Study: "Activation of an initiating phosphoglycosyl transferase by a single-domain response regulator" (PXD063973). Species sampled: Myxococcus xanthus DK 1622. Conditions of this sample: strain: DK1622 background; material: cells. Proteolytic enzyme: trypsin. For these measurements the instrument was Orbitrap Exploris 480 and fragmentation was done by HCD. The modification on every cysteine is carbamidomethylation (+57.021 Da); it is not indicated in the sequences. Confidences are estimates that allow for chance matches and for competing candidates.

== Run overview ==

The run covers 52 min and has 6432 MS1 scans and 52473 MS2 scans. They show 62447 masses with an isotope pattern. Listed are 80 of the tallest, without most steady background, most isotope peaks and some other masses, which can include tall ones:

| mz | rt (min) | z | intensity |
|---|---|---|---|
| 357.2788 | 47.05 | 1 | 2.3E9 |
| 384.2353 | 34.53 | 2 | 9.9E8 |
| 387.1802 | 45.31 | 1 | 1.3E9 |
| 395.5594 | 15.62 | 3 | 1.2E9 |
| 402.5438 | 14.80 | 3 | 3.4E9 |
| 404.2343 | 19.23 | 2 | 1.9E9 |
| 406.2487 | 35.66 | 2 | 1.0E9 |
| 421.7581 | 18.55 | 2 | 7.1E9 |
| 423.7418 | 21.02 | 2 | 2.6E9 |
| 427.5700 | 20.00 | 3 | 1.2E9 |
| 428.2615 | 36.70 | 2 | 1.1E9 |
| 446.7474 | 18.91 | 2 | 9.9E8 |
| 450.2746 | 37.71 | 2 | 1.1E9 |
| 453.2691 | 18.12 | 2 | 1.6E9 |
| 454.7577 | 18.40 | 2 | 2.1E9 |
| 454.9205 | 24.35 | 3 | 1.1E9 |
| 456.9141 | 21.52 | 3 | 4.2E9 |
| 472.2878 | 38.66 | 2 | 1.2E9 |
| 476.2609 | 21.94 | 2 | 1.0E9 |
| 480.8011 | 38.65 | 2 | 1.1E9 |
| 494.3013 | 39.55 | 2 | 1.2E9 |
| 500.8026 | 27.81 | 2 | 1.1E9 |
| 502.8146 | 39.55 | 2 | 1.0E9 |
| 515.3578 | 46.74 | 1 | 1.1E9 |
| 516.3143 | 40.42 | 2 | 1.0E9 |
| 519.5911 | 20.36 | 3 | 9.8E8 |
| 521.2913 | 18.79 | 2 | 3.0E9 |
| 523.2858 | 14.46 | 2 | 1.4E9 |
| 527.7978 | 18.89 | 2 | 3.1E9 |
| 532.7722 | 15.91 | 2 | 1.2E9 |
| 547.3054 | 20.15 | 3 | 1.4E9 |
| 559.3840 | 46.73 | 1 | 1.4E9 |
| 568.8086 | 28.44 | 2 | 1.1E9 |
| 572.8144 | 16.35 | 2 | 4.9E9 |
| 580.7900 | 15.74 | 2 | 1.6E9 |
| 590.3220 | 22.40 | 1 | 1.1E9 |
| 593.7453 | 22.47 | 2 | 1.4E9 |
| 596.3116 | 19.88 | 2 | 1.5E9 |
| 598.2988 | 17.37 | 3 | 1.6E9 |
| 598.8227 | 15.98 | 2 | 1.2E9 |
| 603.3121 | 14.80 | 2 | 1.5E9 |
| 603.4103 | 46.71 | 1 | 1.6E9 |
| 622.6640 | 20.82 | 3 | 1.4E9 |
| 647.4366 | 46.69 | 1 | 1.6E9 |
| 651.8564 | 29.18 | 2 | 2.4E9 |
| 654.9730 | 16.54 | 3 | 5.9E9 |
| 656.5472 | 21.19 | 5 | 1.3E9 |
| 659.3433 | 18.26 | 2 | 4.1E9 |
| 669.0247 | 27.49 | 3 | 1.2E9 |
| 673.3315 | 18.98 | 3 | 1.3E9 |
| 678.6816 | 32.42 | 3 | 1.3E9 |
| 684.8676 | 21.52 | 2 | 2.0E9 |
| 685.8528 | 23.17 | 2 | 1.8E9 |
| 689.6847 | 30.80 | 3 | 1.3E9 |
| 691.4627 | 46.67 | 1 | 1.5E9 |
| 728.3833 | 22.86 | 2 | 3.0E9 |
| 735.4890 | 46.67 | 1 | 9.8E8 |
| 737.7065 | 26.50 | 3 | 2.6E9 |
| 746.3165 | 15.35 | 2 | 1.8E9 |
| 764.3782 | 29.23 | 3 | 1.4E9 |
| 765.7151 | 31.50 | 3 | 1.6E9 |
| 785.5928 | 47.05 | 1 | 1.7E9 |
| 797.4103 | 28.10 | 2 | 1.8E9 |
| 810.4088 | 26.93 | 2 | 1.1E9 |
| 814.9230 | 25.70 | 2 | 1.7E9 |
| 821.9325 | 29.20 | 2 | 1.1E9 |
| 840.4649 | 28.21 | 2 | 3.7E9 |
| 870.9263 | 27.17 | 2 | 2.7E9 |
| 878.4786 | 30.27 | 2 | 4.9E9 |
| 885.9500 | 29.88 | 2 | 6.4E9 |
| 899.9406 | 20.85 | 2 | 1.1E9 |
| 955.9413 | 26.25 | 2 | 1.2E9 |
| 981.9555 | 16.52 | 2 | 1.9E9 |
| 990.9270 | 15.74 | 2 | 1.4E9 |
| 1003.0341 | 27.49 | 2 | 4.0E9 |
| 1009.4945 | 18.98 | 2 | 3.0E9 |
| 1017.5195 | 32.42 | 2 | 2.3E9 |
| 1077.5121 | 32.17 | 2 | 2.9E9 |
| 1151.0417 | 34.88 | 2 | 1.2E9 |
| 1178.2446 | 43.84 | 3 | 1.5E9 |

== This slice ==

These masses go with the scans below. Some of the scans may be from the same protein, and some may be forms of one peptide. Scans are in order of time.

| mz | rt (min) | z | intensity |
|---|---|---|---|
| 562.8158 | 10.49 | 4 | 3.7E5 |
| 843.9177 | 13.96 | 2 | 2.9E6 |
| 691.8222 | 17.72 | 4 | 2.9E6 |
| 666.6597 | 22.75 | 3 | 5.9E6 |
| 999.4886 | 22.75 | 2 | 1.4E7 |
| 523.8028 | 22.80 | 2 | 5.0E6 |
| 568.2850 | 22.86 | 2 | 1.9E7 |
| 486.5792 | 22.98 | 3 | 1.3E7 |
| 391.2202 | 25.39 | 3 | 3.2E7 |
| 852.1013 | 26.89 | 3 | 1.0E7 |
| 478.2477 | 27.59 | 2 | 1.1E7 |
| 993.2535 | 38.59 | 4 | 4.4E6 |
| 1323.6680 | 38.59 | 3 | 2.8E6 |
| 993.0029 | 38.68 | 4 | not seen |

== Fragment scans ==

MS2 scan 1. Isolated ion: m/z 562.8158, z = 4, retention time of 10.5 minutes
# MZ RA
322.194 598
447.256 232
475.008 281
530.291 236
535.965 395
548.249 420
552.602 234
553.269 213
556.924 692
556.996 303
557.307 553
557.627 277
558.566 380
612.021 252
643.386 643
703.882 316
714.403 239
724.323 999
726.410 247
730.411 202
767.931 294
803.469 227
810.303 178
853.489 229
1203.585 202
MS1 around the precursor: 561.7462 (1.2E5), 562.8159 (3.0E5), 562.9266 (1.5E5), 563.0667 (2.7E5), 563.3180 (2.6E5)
Suggested sequence: AGDTAKPAAAARPVEKAPVQTAK (confidence 0.60); or anything else (confidence 0.40)
What each peak is: y4 at 447.256, y6 at 643.386, y6(2+) at 322.194, y7 at 714.403, y22(3+) at 726.410, b15(2+) at 703.882, b16(2+) at 767.931, b17(3+) at 535.965, prec-NH3(4+) at 558.566

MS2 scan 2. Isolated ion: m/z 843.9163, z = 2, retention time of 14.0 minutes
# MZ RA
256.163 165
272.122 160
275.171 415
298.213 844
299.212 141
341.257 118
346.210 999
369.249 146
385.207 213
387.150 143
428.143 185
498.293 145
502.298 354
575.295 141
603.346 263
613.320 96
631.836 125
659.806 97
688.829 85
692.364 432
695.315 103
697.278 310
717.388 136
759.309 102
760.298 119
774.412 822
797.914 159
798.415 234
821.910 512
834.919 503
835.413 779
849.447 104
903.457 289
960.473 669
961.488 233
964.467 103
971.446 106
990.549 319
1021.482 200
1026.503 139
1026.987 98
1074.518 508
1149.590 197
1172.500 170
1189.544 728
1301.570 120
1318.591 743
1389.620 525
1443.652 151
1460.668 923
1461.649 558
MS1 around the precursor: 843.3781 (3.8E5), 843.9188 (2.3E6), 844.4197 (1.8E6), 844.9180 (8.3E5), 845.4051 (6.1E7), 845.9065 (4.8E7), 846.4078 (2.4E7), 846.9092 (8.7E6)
Suggested sequence: IIAAEDNGEGNTGVAAGK (confidence 0.99)
What each peak is: y3 at 275.171, y4 at 346.210, y6 at 502.298, y7 at 603.346, y8 at 717.388, y9 at 774.412, y10 at 903.457, y11 at 960.473, y12 at 1074.518, y13 at 1189.544, y14 at 1318.591, y15 at 1389.620, y15(2+) at 695.315, y16 at 1460.668, b3 at 298.213, b4 at 369.249, b5 at 498.293, b6 at 613.320, y14-NH3 at 1301.570, a4 at 341.257, prec-H2O(2+) at 834.919, prec-NH3(2+) at 835.413, int. IAA at 256.163, int. AAE at 272.122, int. IAAE at 385.207, int. AAED at 387.150

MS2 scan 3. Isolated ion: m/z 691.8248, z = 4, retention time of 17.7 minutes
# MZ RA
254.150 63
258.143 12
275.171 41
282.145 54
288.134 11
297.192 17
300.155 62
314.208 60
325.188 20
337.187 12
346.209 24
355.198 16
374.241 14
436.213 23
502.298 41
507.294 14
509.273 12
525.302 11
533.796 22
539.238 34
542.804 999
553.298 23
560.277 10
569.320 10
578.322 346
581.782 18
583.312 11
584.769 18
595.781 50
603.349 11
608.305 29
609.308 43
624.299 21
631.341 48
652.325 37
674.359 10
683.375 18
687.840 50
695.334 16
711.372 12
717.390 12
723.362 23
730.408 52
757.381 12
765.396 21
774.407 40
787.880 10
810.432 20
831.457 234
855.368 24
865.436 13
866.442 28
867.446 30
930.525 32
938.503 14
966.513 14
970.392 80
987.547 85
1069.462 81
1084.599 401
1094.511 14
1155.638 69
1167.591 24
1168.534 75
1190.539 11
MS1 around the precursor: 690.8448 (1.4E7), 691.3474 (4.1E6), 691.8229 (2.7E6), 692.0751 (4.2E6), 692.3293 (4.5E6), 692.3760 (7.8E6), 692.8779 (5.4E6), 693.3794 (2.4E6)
Compared with scan 2, the neutral mass is about 1077.45 Da heavier. The peaks in common include that scan's y3, y4, y6, y7, y8 and y9.
Suggested sequence: GSGTDHGTHVAGIIAAEDN[Deamidated]GEGNTGVAAGK (confidence 0.80); or GSGTDHGTHVAGIIAAEDNGEGNTGVAAGK selected as M+1 (confidence 0.05)
Deamidation and a 13C precursor both add about 1 Da.
What each peak is (best match): y3 at 275.171, y4 at 346.209, y6 at 502.298, y7 at 603.349, y8 at 717.390, y9 at 774.407, b12(2+) at 539.238, b13 at 1190.539, b13(2+) at 595.781, b14(2+) at 652.325, b15(2+) at 687.840, b16(2+) at 723.362, b17(2+) at 787.880, y3-NH3 at 258.143, y9-NH3 at 757.381

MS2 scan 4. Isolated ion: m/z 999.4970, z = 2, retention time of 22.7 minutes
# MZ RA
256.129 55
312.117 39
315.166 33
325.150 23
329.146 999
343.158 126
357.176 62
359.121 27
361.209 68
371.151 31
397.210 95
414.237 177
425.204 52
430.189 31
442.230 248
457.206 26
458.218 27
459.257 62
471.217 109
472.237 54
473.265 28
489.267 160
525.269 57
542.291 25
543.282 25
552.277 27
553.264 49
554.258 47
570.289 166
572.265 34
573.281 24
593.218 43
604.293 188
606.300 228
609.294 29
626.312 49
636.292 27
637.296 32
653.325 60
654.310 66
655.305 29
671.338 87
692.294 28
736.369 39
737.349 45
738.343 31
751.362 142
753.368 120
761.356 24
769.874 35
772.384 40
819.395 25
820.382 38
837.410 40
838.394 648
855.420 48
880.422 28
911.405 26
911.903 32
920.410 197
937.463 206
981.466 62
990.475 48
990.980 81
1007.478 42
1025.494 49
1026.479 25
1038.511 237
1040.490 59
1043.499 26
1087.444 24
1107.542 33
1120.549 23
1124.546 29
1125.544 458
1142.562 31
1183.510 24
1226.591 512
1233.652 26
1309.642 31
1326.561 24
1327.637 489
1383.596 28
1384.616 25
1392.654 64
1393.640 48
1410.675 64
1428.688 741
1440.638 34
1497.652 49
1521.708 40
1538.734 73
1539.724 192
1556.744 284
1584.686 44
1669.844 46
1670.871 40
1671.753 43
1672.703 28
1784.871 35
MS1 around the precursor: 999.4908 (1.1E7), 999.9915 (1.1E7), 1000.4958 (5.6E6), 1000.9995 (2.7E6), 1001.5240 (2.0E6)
Suggested sequence: VNDLQTTTSTVSFDQDVK (confidence 0.90)
What each peak is: y3 at 361.209, y4 at 489.267, y5 at 604.293, y6 at 751.362, y7 at 838.394, y8 at 937.463, y9 at 1038.511, y10 at 1125.544, y11 at 1226.591, y12 at 1327.637, y13 at 1428.688, y14 at 1556.744, y16 at 1784.871, b3 at 329.146, b4 at 442.230, b5 at 570.289, b6 at 671.338, b7 at 772.384, y4-NH3 at 472.237, y7-H2O at 820.382, y10-H2O at 1107.542, y13-H2O at 1410.675, y14-H2O at 1538.734, y14-NH3 at 1539.724, y14-H2O(2+) at 769.874, b3-NH3 at 312.117, b4-NH3 at 425.204, b5-H2O at 552.277, b5-NH3 at 553.264, b6-H2O at 653.325, b6-NH3 at 654.310, b8-H2O at 855.420, b10-H2O at 1043.499, b11-H2O at 1142.562, a4 at 414.237, a5 at 542.291, prec-H2O(2+) at 990.475, prec-NH3(2+) at 990.980, int. DLQ at 357.176, int. DQD at 359.121, int. NDLQ at 471.217

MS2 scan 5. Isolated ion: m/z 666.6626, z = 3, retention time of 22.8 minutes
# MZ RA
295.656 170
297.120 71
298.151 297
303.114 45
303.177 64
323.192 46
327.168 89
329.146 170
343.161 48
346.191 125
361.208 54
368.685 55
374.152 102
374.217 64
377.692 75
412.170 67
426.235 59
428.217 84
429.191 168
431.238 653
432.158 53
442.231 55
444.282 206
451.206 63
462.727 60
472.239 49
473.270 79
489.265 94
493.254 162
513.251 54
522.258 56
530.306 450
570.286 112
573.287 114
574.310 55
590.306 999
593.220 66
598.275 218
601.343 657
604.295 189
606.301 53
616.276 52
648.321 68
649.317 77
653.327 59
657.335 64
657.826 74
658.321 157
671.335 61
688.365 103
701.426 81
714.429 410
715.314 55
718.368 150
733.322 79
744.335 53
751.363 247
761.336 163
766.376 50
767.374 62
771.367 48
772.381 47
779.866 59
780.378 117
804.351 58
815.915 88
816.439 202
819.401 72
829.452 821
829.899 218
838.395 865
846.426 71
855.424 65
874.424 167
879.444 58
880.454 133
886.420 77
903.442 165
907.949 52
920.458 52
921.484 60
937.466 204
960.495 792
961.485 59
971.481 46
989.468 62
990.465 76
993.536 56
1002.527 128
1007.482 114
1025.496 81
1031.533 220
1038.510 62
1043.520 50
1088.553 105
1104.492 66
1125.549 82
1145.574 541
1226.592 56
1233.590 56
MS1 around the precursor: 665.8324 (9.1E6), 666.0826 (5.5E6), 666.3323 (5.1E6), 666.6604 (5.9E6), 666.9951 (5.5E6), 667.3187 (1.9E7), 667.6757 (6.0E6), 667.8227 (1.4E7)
Same neutral mass as scan 4, at another charge and at about the same time. Shared peaks include scan 4's y4, y5, y6, y7, y8, y9, y10 and y11.
Suggested sequence: VNDLQTTTSTVSFDQDVK (confidence 0.99)
What each peak is: y3 at 361.208, y4 at 489.265, y5 at 604.295, y6 at 751.363, y7 at 838.395, y8 at 937.466, y9 at 1038.510, y10 at 1125.549, y11 at 1226.592, b3 at 329.146, b4 at 442.231, b5 at 570.286, b6 at 671.335, b7 at 772.381, y4-NH3 at 472.239, b6-H2O at 653.327, b8-H2O at 855.424
Probable second peptide in the scan: GMGGAMDLAVGAQR, 2+, precursor 667.32. Ions: b4 at 303.114, y2 at 303.177, b5 at 374.152, y3 at 374.217, y4 at 431.238, y5 at 530.306, y6 at 601.343, y7 at 714.429, y8 at 829.452, y9 at 960.495, y10 at 1031.533, y11 at 1088.553, y12 at 1145.574

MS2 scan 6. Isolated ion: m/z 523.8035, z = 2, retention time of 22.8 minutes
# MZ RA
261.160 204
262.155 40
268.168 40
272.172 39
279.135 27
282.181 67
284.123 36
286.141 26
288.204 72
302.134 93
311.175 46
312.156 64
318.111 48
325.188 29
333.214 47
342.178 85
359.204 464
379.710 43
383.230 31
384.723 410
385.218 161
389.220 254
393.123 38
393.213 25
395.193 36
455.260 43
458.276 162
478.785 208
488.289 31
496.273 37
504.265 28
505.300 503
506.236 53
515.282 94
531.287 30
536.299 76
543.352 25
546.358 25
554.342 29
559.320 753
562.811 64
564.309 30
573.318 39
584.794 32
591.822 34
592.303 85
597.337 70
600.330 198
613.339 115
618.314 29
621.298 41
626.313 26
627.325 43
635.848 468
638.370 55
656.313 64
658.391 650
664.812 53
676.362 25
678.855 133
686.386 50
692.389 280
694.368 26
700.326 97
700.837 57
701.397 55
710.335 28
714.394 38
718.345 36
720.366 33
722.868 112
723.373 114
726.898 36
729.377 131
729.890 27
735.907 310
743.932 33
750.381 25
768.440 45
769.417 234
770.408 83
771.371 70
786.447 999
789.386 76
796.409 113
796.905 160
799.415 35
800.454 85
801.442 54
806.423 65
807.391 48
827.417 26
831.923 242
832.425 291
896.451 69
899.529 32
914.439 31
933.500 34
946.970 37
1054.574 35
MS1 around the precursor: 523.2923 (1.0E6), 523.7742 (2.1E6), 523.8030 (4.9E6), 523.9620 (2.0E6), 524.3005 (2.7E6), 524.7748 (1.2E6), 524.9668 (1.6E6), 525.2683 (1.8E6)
Suggested sequence: FIQVTVPSR (confidence 0.99)
What each peak is: y2 at 262.155, y3 at 359.204, y4 at 458.276, y5 at 559.320, y6 at 658.391, y7 at 786.447, y8 at 899.529, b2 at 261.160, b3 at 389.220, b4 at 488.289, y3-NH3 at 342.178, y7-NH3 at 769.417, y7-H2O(2+) at 384.723, y7-NH3(2+) at 385.218, b7-NH3 at 768.440

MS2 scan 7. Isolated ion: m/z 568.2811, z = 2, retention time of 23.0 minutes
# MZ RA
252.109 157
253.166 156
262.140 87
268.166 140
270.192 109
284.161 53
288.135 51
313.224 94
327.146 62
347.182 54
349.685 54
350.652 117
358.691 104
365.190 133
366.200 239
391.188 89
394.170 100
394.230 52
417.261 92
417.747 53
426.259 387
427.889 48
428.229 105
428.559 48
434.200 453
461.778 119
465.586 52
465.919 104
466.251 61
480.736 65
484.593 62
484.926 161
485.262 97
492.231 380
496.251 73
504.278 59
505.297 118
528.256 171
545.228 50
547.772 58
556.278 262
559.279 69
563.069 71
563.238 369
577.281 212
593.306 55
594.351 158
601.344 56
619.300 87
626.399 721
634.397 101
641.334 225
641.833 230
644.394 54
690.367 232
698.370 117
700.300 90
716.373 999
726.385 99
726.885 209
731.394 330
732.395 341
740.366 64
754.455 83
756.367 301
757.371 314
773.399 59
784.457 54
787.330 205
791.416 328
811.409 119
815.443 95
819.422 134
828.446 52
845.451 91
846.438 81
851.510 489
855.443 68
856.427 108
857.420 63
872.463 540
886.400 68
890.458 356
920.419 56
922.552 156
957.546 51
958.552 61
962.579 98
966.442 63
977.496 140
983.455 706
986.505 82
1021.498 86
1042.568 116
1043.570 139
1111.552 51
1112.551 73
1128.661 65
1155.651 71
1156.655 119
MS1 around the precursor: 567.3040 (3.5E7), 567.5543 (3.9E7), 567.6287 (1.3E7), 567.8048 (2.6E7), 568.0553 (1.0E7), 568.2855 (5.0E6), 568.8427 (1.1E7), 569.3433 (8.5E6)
Suggested sequence: GTWTLSVEDK (confidence 0.90)
What each peak is: y2 at 262.140, y5 at 577.281, y6 at 690.367, y7 at 791.416, y8 at 977.496, y7-H2O at 773.399, y8-NH3(2+) at 480.736, b3-H2O at 327.146, b8-H2O at 856.427
Probable second peptide in the scan: IRFPSDVGLGIKPVSHEGSDR, 4+, precursor 567.30. Ions: b2 at 270.192, b3 at 417.261, y4 at 434.200, b5 at 601.344, y6 at 700.300, b6 at 716.373, y7 at 787.330, b7 at 815.443, b8 at 872.463, y8 at 886.400, y9 at 983.455, b10 at 1042.568, y10 at 1111.552, b11 at 1155.651

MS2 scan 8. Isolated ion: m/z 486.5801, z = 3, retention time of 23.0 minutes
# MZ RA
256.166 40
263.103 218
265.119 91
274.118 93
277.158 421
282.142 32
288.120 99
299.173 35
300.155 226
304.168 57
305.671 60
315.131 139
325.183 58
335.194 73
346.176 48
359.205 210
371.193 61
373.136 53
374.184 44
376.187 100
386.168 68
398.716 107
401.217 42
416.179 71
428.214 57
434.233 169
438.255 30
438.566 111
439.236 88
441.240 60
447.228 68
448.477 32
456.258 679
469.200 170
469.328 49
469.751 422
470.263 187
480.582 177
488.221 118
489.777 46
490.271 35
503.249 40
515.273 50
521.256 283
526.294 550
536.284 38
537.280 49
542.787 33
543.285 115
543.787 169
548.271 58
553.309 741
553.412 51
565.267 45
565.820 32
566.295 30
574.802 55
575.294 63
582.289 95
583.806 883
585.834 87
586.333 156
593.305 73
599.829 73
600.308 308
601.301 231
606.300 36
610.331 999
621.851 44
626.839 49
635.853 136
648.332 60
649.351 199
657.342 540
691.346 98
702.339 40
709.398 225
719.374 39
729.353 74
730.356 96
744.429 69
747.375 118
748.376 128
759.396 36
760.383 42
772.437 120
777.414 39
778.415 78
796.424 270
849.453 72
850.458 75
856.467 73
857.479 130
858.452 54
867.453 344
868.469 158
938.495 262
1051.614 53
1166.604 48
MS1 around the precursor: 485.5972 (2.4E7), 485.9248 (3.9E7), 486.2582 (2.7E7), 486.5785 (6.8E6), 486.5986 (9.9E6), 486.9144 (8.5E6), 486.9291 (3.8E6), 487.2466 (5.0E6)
Suggested sequence: GSFDLAAFKGESTK (confidence 0.99)
What each peak is: y3 at 335.194, y5 at 521.256, y6 at 649.351, y6(2+) at 325.183, y7 at 796.424, y7(2+) at 398.716, y8 at 867.453, y8(2+) at 434.233, y9 at 938.495, y9(2+) at 469.751, y10(2+) at 526.294, y11 at 1166.604, y11(2+) at 583.806, y12(2+) at 657.342, y12(3+) at 438.566, y5-H2O at 503.249, y7-H2O at 778.415, y8-H2O at 849.453, y11-H2O(2+) at 574.802, y11-NH3(2+) at 575.294, y12-H2O(2+) at 648.332, b3-H2O at 274.118, prec-H2O(3+) at 480.582, int. LAA at 256.166, int. DLA at 300.155, int. DLAA at 371.193, int. FDL at 376.187, int. FDLA at 447.228, y8-H2O isotope at 850.458
Probable second peptide in the scan: TADQAIFVGPPPSR, 3+, precursor 485.92. Ions: b3 at 288.120, y3 at 359.205, b4 at 416.179, y4 at 456.258, y5 at 553.309, y6 at 610.331, y7 at 709.398, y8 at 856.467

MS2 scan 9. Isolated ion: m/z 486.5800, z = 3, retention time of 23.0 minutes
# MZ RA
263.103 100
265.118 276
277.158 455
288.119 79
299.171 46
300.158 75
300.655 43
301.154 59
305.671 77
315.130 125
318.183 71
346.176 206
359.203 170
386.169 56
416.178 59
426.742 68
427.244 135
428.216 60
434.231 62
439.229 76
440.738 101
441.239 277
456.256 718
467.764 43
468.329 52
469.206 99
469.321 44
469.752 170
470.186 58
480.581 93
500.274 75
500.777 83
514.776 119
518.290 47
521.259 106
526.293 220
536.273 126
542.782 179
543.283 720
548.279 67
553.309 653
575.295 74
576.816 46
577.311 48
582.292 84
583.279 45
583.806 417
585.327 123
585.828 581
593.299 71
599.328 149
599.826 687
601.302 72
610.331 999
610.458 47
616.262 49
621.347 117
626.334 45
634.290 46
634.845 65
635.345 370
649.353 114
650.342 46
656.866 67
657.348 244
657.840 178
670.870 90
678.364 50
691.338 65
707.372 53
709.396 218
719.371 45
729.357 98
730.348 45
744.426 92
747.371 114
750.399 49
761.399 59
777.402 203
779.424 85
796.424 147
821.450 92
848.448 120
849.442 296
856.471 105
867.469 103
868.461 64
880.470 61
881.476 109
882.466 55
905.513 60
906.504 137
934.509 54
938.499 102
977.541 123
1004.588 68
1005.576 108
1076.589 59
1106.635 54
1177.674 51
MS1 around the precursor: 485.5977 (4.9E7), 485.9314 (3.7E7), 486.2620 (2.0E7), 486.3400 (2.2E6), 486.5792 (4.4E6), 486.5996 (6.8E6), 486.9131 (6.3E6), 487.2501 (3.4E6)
The same precursor as scan 8 and at about the same time. The peaks in common include scan 8's y7, y8, y8(2+), y9, y9(2+), y10(2+), y11(2+) and y12(2+).
Suggested sequence: GSFDLAAFKGESTK (confidence 0.90)
What each peak is: y5 at 521.259, y6 at 649.353, y7 at 796.424, y8 at 867.469, y8(2+) at 434.231, y9 at 938.499, y9(2+) at 469.752, y10(2+) at 526.293, y11(2+) at 583.806, y12(2+) at 657.348, y8-H2O at 849.442, y11-NH3(2+) at 575.295, prec-H2O(3+) at 480.581
Probable second peptide in the scan: TADQAIFVGPPPSR, 3+, precursor 485.92. Ions: b3 at 288.119, y3 at 359.203, b4 at 416.178, y4 at 456.256, y5 at 553.309, y6 at 610.331, b7 at 747.371, y8 at 856.471

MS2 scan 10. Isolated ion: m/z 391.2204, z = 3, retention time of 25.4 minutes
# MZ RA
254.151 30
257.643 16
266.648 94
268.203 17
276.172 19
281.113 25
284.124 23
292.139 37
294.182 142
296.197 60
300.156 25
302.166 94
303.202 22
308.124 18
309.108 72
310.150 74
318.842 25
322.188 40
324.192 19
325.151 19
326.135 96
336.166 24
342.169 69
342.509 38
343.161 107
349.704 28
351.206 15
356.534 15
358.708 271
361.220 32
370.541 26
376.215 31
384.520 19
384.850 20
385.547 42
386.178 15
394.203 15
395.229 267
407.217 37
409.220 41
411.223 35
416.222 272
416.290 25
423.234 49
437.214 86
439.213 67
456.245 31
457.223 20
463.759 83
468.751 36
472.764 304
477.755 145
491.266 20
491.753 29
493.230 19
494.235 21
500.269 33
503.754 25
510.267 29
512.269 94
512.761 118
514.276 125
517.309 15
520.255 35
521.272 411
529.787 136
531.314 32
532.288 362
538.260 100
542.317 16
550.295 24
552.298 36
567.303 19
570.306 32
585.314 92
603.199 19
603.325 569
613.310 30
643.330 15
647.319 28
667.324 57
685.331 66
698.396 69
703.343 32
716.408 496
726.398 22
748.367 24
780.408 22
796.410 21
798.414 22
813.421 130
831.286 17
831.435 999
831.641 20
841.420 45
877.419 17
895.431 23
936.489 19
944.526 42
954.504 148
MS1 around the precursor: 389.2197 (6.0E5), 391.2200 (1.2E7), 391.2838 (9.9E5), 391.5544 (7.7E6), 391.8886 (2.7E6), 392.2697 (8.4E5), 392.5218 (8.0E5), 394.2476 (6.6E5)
Suggested sequence: LNLDLAHTFK (confidence 0.99)
What each peak is: y2 at 294.182, y3 at 395.229, y4 at 532.288, y4(2+) at 266.648, y5 at 603.325, y5(2+) at 302.166, y6 at 716.408, y6(2+) at 358.708, y7 at 831.435, y7(2+) at 416.222, y8 at 944.526, y8(2+) at 472.764, y9(2+) at 529.787, b4 at 456.245, y2-H2O at 276.172, y4-H2O at 514.276, y4-H2O(2+) at 257.643, y5-H2O at 585.314, y6-H2O at 698.396, y6-H2O(2+) at 349.704, y7-H2O at 813.421, y7-H2O(2+) at 407.217, y8-H2O(2+) at 463.759, y9-NH3(2+) at 521.272, b3-NH3 at 324.192, b5-NH3 at 552.298, prec-NH3(3+) at 385.547, int. AHT-H2O at 292.139, int. DLA at 300.156, int. AHT at 310.150, int. LAH at 322.188, int. NLD at 343.161, int. LAHT at 423.234, int. DLAH at 437.214

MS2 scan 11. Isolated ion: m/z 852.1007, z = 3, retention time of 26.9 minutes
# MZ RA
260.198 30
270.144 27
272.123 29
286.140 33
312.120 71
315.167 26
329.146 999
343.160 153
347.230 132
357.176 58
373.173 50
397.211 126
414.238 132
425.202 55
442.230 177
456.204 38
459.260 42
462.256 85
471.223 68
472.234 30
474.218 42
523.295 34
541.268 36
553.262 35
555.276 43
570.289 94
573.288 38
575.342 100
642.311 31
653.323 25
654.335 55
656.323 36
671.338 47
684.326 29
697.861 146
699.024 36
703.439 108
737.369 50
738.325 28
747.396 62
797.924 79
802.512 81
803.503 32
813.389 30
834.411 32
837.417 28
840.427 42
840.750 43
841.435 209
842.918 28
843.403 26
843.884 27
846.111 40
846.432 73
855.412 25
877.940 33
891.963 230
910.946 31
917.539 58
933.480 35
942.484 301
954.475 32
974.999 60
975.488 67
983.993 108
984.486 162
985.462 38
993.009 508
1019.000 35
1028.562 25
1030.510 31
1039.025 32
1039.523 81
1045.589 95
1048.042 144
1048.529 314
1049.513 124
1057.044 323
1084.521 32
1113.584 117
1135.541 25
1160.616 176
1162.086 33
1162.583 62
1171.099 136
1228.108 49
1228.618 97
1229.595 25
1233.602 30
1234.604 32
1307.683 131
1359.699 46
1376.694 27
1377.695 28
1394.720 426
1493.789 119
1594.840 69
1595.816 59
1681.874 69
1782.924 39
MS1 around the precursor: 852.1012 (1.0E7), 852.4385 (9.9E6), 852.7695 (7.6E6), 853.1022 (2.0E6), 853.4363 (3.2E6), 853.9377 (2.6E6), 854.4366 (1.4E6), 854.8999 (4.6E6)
Compared with scan 4, this peptide measures about 556.30 Da heavier. Shared peaks include scan 4's b3, b4, b5 and b6. Shifted by that mass: that scan's y4 to 1045.589 (y9 here), y5 to 1160.616 (y10 here), y6 to 1307.683 (y11 here), y7 to 1394.720 (y12 here), y8 to 1493.789 (y13 here).
Suggested sequence: VNDLQTTTSTVSFDQDVKLDSLK (confidence 0.99)
What each peak is: y2 at 260.198, y3 at 347.230, y4 at 462.256, y5 at 575.342, y6 at 703.439, y7 at 802.512, y8 at 917.539, y9 at 1045.589, y9(2+) at 523.295, y10 at 1160.616, y11 at 1307.683, y12 at 1394.720, y12(2+) at 697.861, y13 at 1493.789, y13(2+) at 747.396, y14 at 1594.840, y14(2+) at 797.924, y15 at 1681.874, y15(2+) at 841.435, y16 at 1782.924, y16(2+) at 891.963, y17(2+) at 942.484, y18(2+) at 993.009, y19(2+) at 1057.044, y20(2+) at 1113.584, y21(2+) at 1171.099, y22(2+) at 1228.108, b3 at 329.146, b4 at 442.230, b5 at 570.289, b6 at 671.338, y9-NH3 at 1028.562, y12-NH3 at 1377.695, y17-H2O(2+) at 933.480, y18-H2O(2+) at 983.993, y18-NH3(2+) at 984.486, y19-H2O(2+) at 1048.042, y19-NH3(2+) at 1048.529, y21-H2O(2+) at 1162.086, y21-NH3(2+) at 1162.583, b3-NH3 at 312.120, b4-NH3 at 425.202, b5-NH3 at 553.262, b6-H2O at 653.323, b8-H2O at 855.412, b12-H2O at 1229.595, a4 at 414.238, prec-H2O(3+) at 846.111, prec-NH3(3+) at 846.432, int. NDL at 343.160, int. DLQ at 357.176, int. NDLQ at 471.223, y22(2+) isotope at 1228.618

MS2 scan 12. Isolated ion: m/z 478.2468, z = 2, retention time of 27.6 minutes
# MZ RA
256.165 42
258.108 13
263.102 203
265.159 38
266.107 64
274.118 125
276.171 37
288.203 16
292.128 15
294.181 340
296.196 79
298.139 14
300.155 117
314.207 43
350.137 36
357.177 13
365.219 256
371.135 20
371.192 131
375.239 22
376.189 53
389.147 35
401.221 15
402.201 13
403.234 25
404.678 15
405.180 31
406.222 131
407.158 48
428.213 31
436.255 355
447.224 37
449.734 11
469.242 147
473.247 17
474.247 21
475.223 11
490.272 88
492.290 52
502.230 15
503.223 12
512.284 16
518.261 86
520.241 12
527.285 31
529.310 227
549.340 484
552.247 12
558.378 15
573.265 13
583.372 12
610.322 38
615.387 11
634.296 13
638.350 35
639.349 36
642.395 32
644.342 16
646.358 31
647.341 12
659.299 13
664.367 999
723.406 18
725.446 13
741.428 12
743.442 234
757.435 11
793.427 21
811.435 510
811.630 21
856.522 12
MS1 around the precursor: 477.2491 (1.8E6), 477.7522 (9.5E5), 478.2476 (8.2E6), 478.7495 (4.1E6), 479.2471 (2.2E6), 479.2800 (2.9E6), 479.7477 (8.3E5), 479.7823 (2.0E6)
Relative to scan 9, this peptide measures about 502.24 Da lighter. Shifted by that mass, divided by the ion's charge: scan 9's y7 to 294.181 (y2 here), y9 to 436.255 (y4 here), y12(2+) to 406.222 (y7(2+) here).
Suggested sequence: GSFDLAAFK (confidence 0.99)
What each peak is: y2 at 294.181, y3 at 365.219, y4 at 436.255, y5 at 549.340, y6 at 664.367, y7 at 811.435, y7(2+) at 406.222, y8(2+) at 449.734, b3 at 292.128, b4 at 407.158, b5 at 520.241, y2-H2O at 276.171, y6-H2O at 646.358, y6-NH3 at 647.341, y7-H2O at 793.427, b3-H2O at 274.118, b4-H2O at 389.147, b5-H2O at 502.230, b6-H2O at 573.265, prec-H2O(2+) at 469.242, int. LAA at 256.165, int. FD at 263.102, int. DLA at 300.155, int. SFD at 350.137, int. DLAA at 371.192, int. FDL at 376.189, int. LAAF at 403.234, int. FDLA at 447.224
Probable second peptide in the scan: VITIPGLSR, 2+, precursor 478.30. Ions: b3 at 314.207, y5 at 529.310, y6 at 642.395, y7 at 743.442, y8 at 856.522

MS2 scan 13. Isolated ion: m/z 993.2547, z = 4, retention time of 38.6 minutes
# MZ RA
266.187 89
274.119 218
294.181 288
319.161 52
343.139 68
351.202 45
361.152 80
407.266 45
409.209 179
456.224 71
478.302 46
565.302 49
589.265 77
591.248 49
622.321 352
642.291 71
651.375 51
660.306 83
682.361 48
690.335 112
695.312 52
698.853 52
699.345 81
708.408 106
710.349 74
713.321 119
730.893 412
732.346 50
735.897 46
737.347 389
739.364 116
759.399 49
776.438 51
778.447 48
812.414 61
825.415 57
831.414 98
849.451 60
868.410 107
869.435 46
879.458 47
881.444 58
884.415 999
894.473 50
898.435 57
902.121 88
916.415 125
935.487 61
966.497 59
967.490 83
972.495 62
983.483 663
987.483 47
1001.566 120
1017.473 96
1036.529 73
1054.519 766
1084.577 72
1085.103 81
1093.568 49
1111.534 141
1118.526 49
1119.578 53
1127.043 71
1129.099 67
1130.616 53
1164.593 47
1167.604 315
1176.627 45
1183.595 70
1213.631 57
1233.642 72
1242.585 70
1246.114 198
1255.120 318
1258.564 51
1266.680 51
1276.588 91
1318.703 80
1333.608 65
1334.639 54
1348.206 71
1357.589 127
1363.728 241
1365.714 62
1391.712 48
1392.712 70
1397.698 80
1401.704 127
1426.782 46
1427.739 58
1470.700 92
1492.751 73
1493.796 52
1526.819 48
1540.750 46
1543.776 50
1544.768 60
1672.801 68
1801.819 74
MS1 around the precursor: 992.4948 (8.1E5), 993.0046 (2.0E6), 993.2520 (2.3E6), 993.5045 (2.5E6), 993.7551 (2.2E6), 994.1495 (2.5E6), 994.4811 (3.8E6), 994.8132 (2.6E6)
Suggested sequence: SWSLDAAGQTTGTGPIEEPKPQLSGPPVIAVFDGGVDFK selected as M+1 (confidence 0.99)
What each peak is: y2 at 294.181, y3 at 409.209, y5 at 565.302, y6 at 622.321, y7 at 737.347, y8 at 884.415, y9 at 983.483, y10 at 1054.519, y11 at 1167.604, y12 at 1266.680, y13 at 1363.728, y13(2+) at 682.361, y14(2+) at 730.893, y15(2+) at 759.399, y21(2+) at 1084.577, y23(2+) at 1213.631, y25(2+) at 1318.703, y25(3+) at 879.458, b2 at 274.119, b3 at 361.152, b5 at 589.265, b6 at 660.306, b9 at 916.415, b10 at 1017.473, b11 at 1118.526, b13 at 1276.588, b14 at 1333.608, b17 at 1672.801, b18 at 1801.819, b25(2+) at 1255.120, b28(2+) at 1401.704, y10-H2O at 1036.529, b3-H2O at 343.139, b4-H2O at 456.224, b6-H2O at 642.291, b7-H2O at 713.321, b13-H2O at 1258.564, b25-H2O(2+) at 1246.114, b28-H2O(2+) at 1392.712, int. GPPV at 351.202, int. PPVI at 407.266, int. PPVIA at 478.302

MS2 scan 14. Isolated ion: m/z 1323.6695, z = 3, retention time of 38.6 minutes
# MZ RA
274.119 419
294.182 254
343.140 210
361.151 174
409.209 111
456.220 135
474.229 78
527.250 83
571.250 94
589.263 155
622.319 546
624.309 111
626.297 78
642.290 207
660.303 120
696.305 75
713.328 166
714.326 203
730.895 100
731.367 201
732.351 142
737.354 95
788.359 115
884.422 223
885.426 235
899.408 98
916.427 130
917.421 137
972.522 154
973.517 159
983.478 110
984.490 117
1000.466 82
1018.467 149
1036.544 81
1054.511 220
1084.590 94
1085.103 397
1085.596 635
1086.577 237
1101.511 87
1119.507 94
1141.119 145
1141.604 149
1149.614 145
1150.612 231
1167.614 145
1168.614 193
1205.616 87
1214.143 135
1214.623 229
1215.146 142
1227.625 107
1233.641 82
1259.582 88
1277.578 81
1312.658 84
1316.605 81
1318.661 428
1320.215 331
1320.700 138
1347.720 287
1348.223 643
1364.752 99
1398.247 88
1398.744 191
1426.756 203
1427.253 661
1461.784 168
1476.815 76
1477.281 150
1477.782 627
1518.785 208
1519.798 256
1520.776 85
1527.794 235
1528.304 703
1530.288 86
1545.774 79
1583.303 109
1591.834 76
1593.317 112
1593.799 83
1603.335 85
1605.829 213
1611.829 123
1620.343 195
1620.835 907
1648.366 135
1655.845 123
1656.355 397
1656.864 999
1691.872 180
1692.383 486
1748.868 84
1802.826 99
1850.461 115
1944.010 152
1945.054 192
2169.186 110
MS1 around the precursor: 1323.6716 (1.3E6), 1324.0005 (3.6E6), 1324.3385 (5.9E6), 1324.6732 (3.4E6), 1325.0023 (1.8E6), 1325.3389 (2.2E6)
Suggested sequence: SWSLDAAGQTTGTGPIEEPKPQLSGPPVIAVFDGGVDFK (confidence 0.90)
What each peak is: y2 at 294.182, y3 at 409.209, y6 at 622.319, y7 at 737.354, y8 at 884.422, y9 at 983.478, y10 at 1054.511, y11 at 1167.614, y14(2+) at 730.895, y21(2+) at 1084.590, b2 at 274.119, b3 at 361.151, b4 at 474.229, b5 at 589.263, b6 at 660.303, b8 at 788.359, b9 at 916.427, y11-H2O at 1149.614, y30-NH3(2+) at 1518.785, b3-H2O at 343.140, b4-H2O at 456.220, b5-H2O at 571.250, b6-H2O at 642.290, b7-H2O at 713.328, y8 isotope at 885.426, y9 isotope at 984.490, y11 isotope at 1168.614

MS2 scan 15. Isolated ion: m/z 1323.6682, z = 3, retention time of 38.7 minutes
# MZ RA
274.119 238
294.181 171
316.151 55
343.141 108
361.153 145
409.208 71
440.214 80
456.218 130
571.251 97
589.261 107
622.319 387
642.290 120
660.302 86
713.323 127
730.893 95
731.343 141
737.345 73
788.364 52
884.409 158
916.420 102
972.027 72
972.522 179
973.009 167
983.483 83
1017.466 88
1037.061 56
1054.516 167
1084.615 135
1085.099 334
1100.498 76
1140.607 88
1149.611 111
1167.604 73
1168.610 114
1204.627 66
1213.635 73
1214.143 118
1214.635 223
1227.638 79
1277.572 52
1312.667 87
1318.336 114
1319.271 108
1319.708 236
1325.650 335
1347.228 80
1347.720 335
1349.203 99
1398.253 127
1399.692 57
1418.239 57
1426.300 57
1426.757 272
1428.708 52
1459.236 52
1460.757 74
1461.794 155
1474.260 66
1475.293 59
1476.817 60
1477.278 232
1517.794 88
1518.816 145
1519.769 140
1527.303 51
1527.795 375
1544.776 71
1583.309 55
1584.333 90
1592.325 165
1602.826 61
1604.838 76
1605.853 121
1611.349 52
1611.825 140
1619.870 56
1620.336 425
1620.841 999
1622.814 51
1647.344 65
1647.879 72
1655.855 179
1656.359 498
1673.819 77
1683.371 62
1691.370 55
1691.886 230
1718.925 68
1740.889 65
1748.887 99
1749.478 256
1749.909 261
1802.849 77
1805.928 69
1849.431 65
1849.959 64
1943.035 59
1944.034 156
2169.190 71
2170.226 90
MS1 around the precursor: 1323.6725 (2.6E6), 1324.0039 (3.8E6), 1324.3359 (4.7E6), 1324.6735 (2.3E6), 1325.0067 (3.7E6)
Same precursor as scan 14 and at about the same time. The peaks in common include that scan's y3, y6, y7, y8, y9, y10, y11 and y14(2+).
Suggested sequence: SWSLDAAGQTTGTGPIEEPKPQLSGPPVIAVFDGGVDFK (confidence 0.99)
What each peak is: y2 at 294.181, y3 at 409.208, y6 at 622.319, y7 at 737.345, y8 at 884.409, y9 at 983.483, y10 at 1054.516, y11 at 1167.604, y14 at 1460.757, y14(2+) at 730.893, y15 at 1517.794, y16 at 1604.838, y19 at 1943.035, y19(2+) at 972.027, y23(2+) at 1213.635, y26(2+) at 1347.228, y30(2+) at 1527.303, b2 at 274.119, b3 at 361.153, b5 at 589.261, b6 at 660.302, b7 at 731.343, b8 at 788.364, b9 at 916.420, b10 at 1017.466, y11-H2O at 1149.611, y22-NH3(2+) at 1140.607, y23-H2O(2+) at 1204.627, y32-NH3(2+) at 1611.349, b3-H2O at 343.141, b4-H2O at 456.218, b5-H2O at 571.251, b6-H2O at 642.290, b7-H2O at 713.323, b11-H2O at 1100.498, int. SLD at 316.151, y23(2+) isotope at 1214.143, y23(2+) 2nd isotope at 1214.635, y16 isotope at 1605.853

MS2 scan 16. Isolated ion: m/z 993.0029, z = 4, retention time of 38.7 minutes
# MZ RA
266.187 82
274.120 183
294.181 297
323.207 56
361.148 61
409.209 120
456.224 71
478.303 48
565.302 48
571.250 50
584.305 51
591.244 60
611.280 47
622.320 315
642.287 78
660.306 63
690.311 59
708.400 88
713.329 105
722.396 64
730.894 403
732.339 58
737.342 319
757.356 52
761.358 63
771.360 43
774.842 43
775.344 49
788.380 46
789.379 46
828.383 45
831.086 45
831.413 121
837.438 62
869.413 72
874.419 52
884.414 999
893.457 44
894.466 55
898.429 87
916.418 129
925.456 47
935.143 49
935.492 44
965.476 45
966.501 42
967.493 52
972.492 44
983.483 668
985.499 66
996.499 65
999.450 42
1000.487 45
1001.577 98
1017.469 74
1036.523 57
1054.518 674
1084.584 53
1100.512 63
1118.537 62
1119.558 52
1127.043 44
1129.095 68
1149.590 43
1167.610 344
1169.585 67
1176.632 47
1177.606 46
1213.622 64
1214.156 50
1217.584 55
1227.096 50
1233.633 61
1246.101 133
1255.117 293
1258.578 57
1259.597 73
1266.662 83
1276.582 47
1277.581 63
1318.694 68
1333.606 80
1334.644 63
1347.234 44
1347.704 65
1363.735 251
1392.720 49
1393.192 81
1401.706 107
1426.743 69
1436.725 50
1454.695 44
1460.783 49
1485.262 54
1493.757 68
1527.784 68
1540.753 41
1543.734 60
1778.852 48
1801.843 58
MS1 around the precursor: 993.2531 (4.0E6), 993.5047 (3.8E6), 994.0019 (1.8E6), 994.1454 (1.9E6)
Same neutral mass as scan 15, at another charge and at about the same time. Recurring here: scan 15's y8, y9, y10, y11, y14, y14(2+), y23(2+) and y26(2+).
Suggested sequence: SWSLDAAGQTTGTGPIEEPKPQLSGPPVIAVFDGGVDFK (confidence 0.99)
What each peak is: y2 at 294.181, y3 at 409.209, y5 at 565.302, y6 at 622.320, y7 at 737.342, y8 at 884.414, y9 at 983.483, y10 at 1054.518, y11 at 1167.610, y11(2+) at 584.305, y12 at 1266.662, y13 at 1363.735, y14 at 1460.783, y14(2+) at 730.894, y21(2+) at 1084.584, y23(2+) at 1213.622, y25(2+) at 1318.694, y26(2+) at 1347.234, b2 at 274.120, b3 at 361.148, b6 at 660.306, b9 at 916.418, b10 at 1017.469, b13 at 1276.582, b14 at 1333.606, b16 at 1543.734, b18 at 1801.843, b25(2+) at 1255.117, b28(2+) at 1401.706, b30(2+) at 1493.757, y9-H2O at 965.476, y10-H2O at 1036.523, y11-H2O at 1149.590, b4-H2O at 456.224, b5-H2O at 571.250, b6-H2O at 642.287, b7-H2O at 713.329, b10-H2O at 999.450, b11-H2O at 1100.512, b13-H2O at 1258.578, b24-H2O(2+) at 1217.584, b25-H2O(2+) at 1246.101, b28-H2O(2+) at 1392.720, b28-NH3(2+) at 1393.192, b30-NH3(2+) at 1485.262, int. PKP at 323.207, int. PPVIA at 478.303, b13 isotope at 1277.581

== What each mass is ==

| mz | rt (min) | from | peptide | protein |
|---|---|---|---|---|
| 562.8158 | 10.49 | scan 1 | AGDTAKPAAAARPVEKAPVQTAK (uncertain) | Peptidase, S8A (Subtilisin) subfamily (Q1DEK2), if the peptide is right |
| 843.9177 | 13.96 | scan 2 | IIAAEDNGEGNTGVAAGK | Peptidase, S8A (Subtilisin) subfamily (Q1DEK2) |
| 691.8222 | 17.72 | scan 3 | GSGTDHGTHVAGIIAAEDN[Deamidated]GEGNTGVAAGK (uncertain) | Peptidase, S8A (Subtilisin) subfamily (Q1DEK2) |
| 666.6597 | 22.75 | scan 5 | VNDLQTTTSTVSFDQDVK | Peptidase, S8A (Subtilisin) subfamily (Q1DEK2) |
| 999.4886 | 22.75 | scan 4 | VNDLQTTTSTVSFDQDVK | Peptidase, S8A (Subtilisin) subfamily (Q1DEK2) |
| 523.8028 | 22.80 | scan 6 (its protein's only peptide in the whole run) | FIQVTVPSR | otsAB (rests on one peptide) |
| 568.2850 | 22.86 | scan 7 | GTWTLSVEDK | Peptidase, S8A (Subtilisin) subfamily (Q1DEK2) |
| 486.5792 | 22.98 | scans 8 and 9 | GSFDLAAFKGESTK | Peptidase, S8A (Subtilisin) subfamily (Q1DEK2) |
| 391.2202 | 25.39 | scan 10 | LNLDLAHTFK | Peptidase, S8A (Subtilisin) subfamily (Q1DEK2) |
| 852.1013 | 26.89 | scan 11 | VNDLQTTTSTVSFDQDVKLDSLK | Peptidase, S8A (Subtilisin) subfamily (Q1DEK2) |
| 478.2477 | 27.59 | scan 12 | GSFDLAAFK | Peptidase, S8A (Subtilisin) subfamily (Q1DEK2) |
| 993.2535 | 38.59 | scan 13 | SWSLDAAGQTTGTGPIEEPKPQLSGPPVIAVFDGGVDFK selected as M+1 | Peptidase, S8A (Subtilisin) subfamily (Q1DEK2) |
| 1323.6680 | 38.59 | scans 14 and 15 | SWSLDAAGQTTGTGPIEEPKPQLSGPPVIAVFDGGVDFK | Peptidase, S8A (Subtilisin) subfamily (Q1DEK2) |
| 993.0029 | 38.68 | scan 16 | SWSLDAAGQTTGTGPIEEPKPQLSGPPVIAVFDGGVDFK | Peptidase, S8A (Subtilisin) subfamily (Q1DEK2) |

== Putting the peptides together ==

- Scans 2, 3, 4, 5, 7, 8, 9, 10, 11, 12, 13, 14, 15 and 16: 9 peptides of Peptidase, S8A (Subtilisin) subfamily (MXAN_0653, Q1DEK2). These scans cover residues 185-217, 247-270, 280-318 and 364-393 of its 611 residues. Scan 1 may belong here too.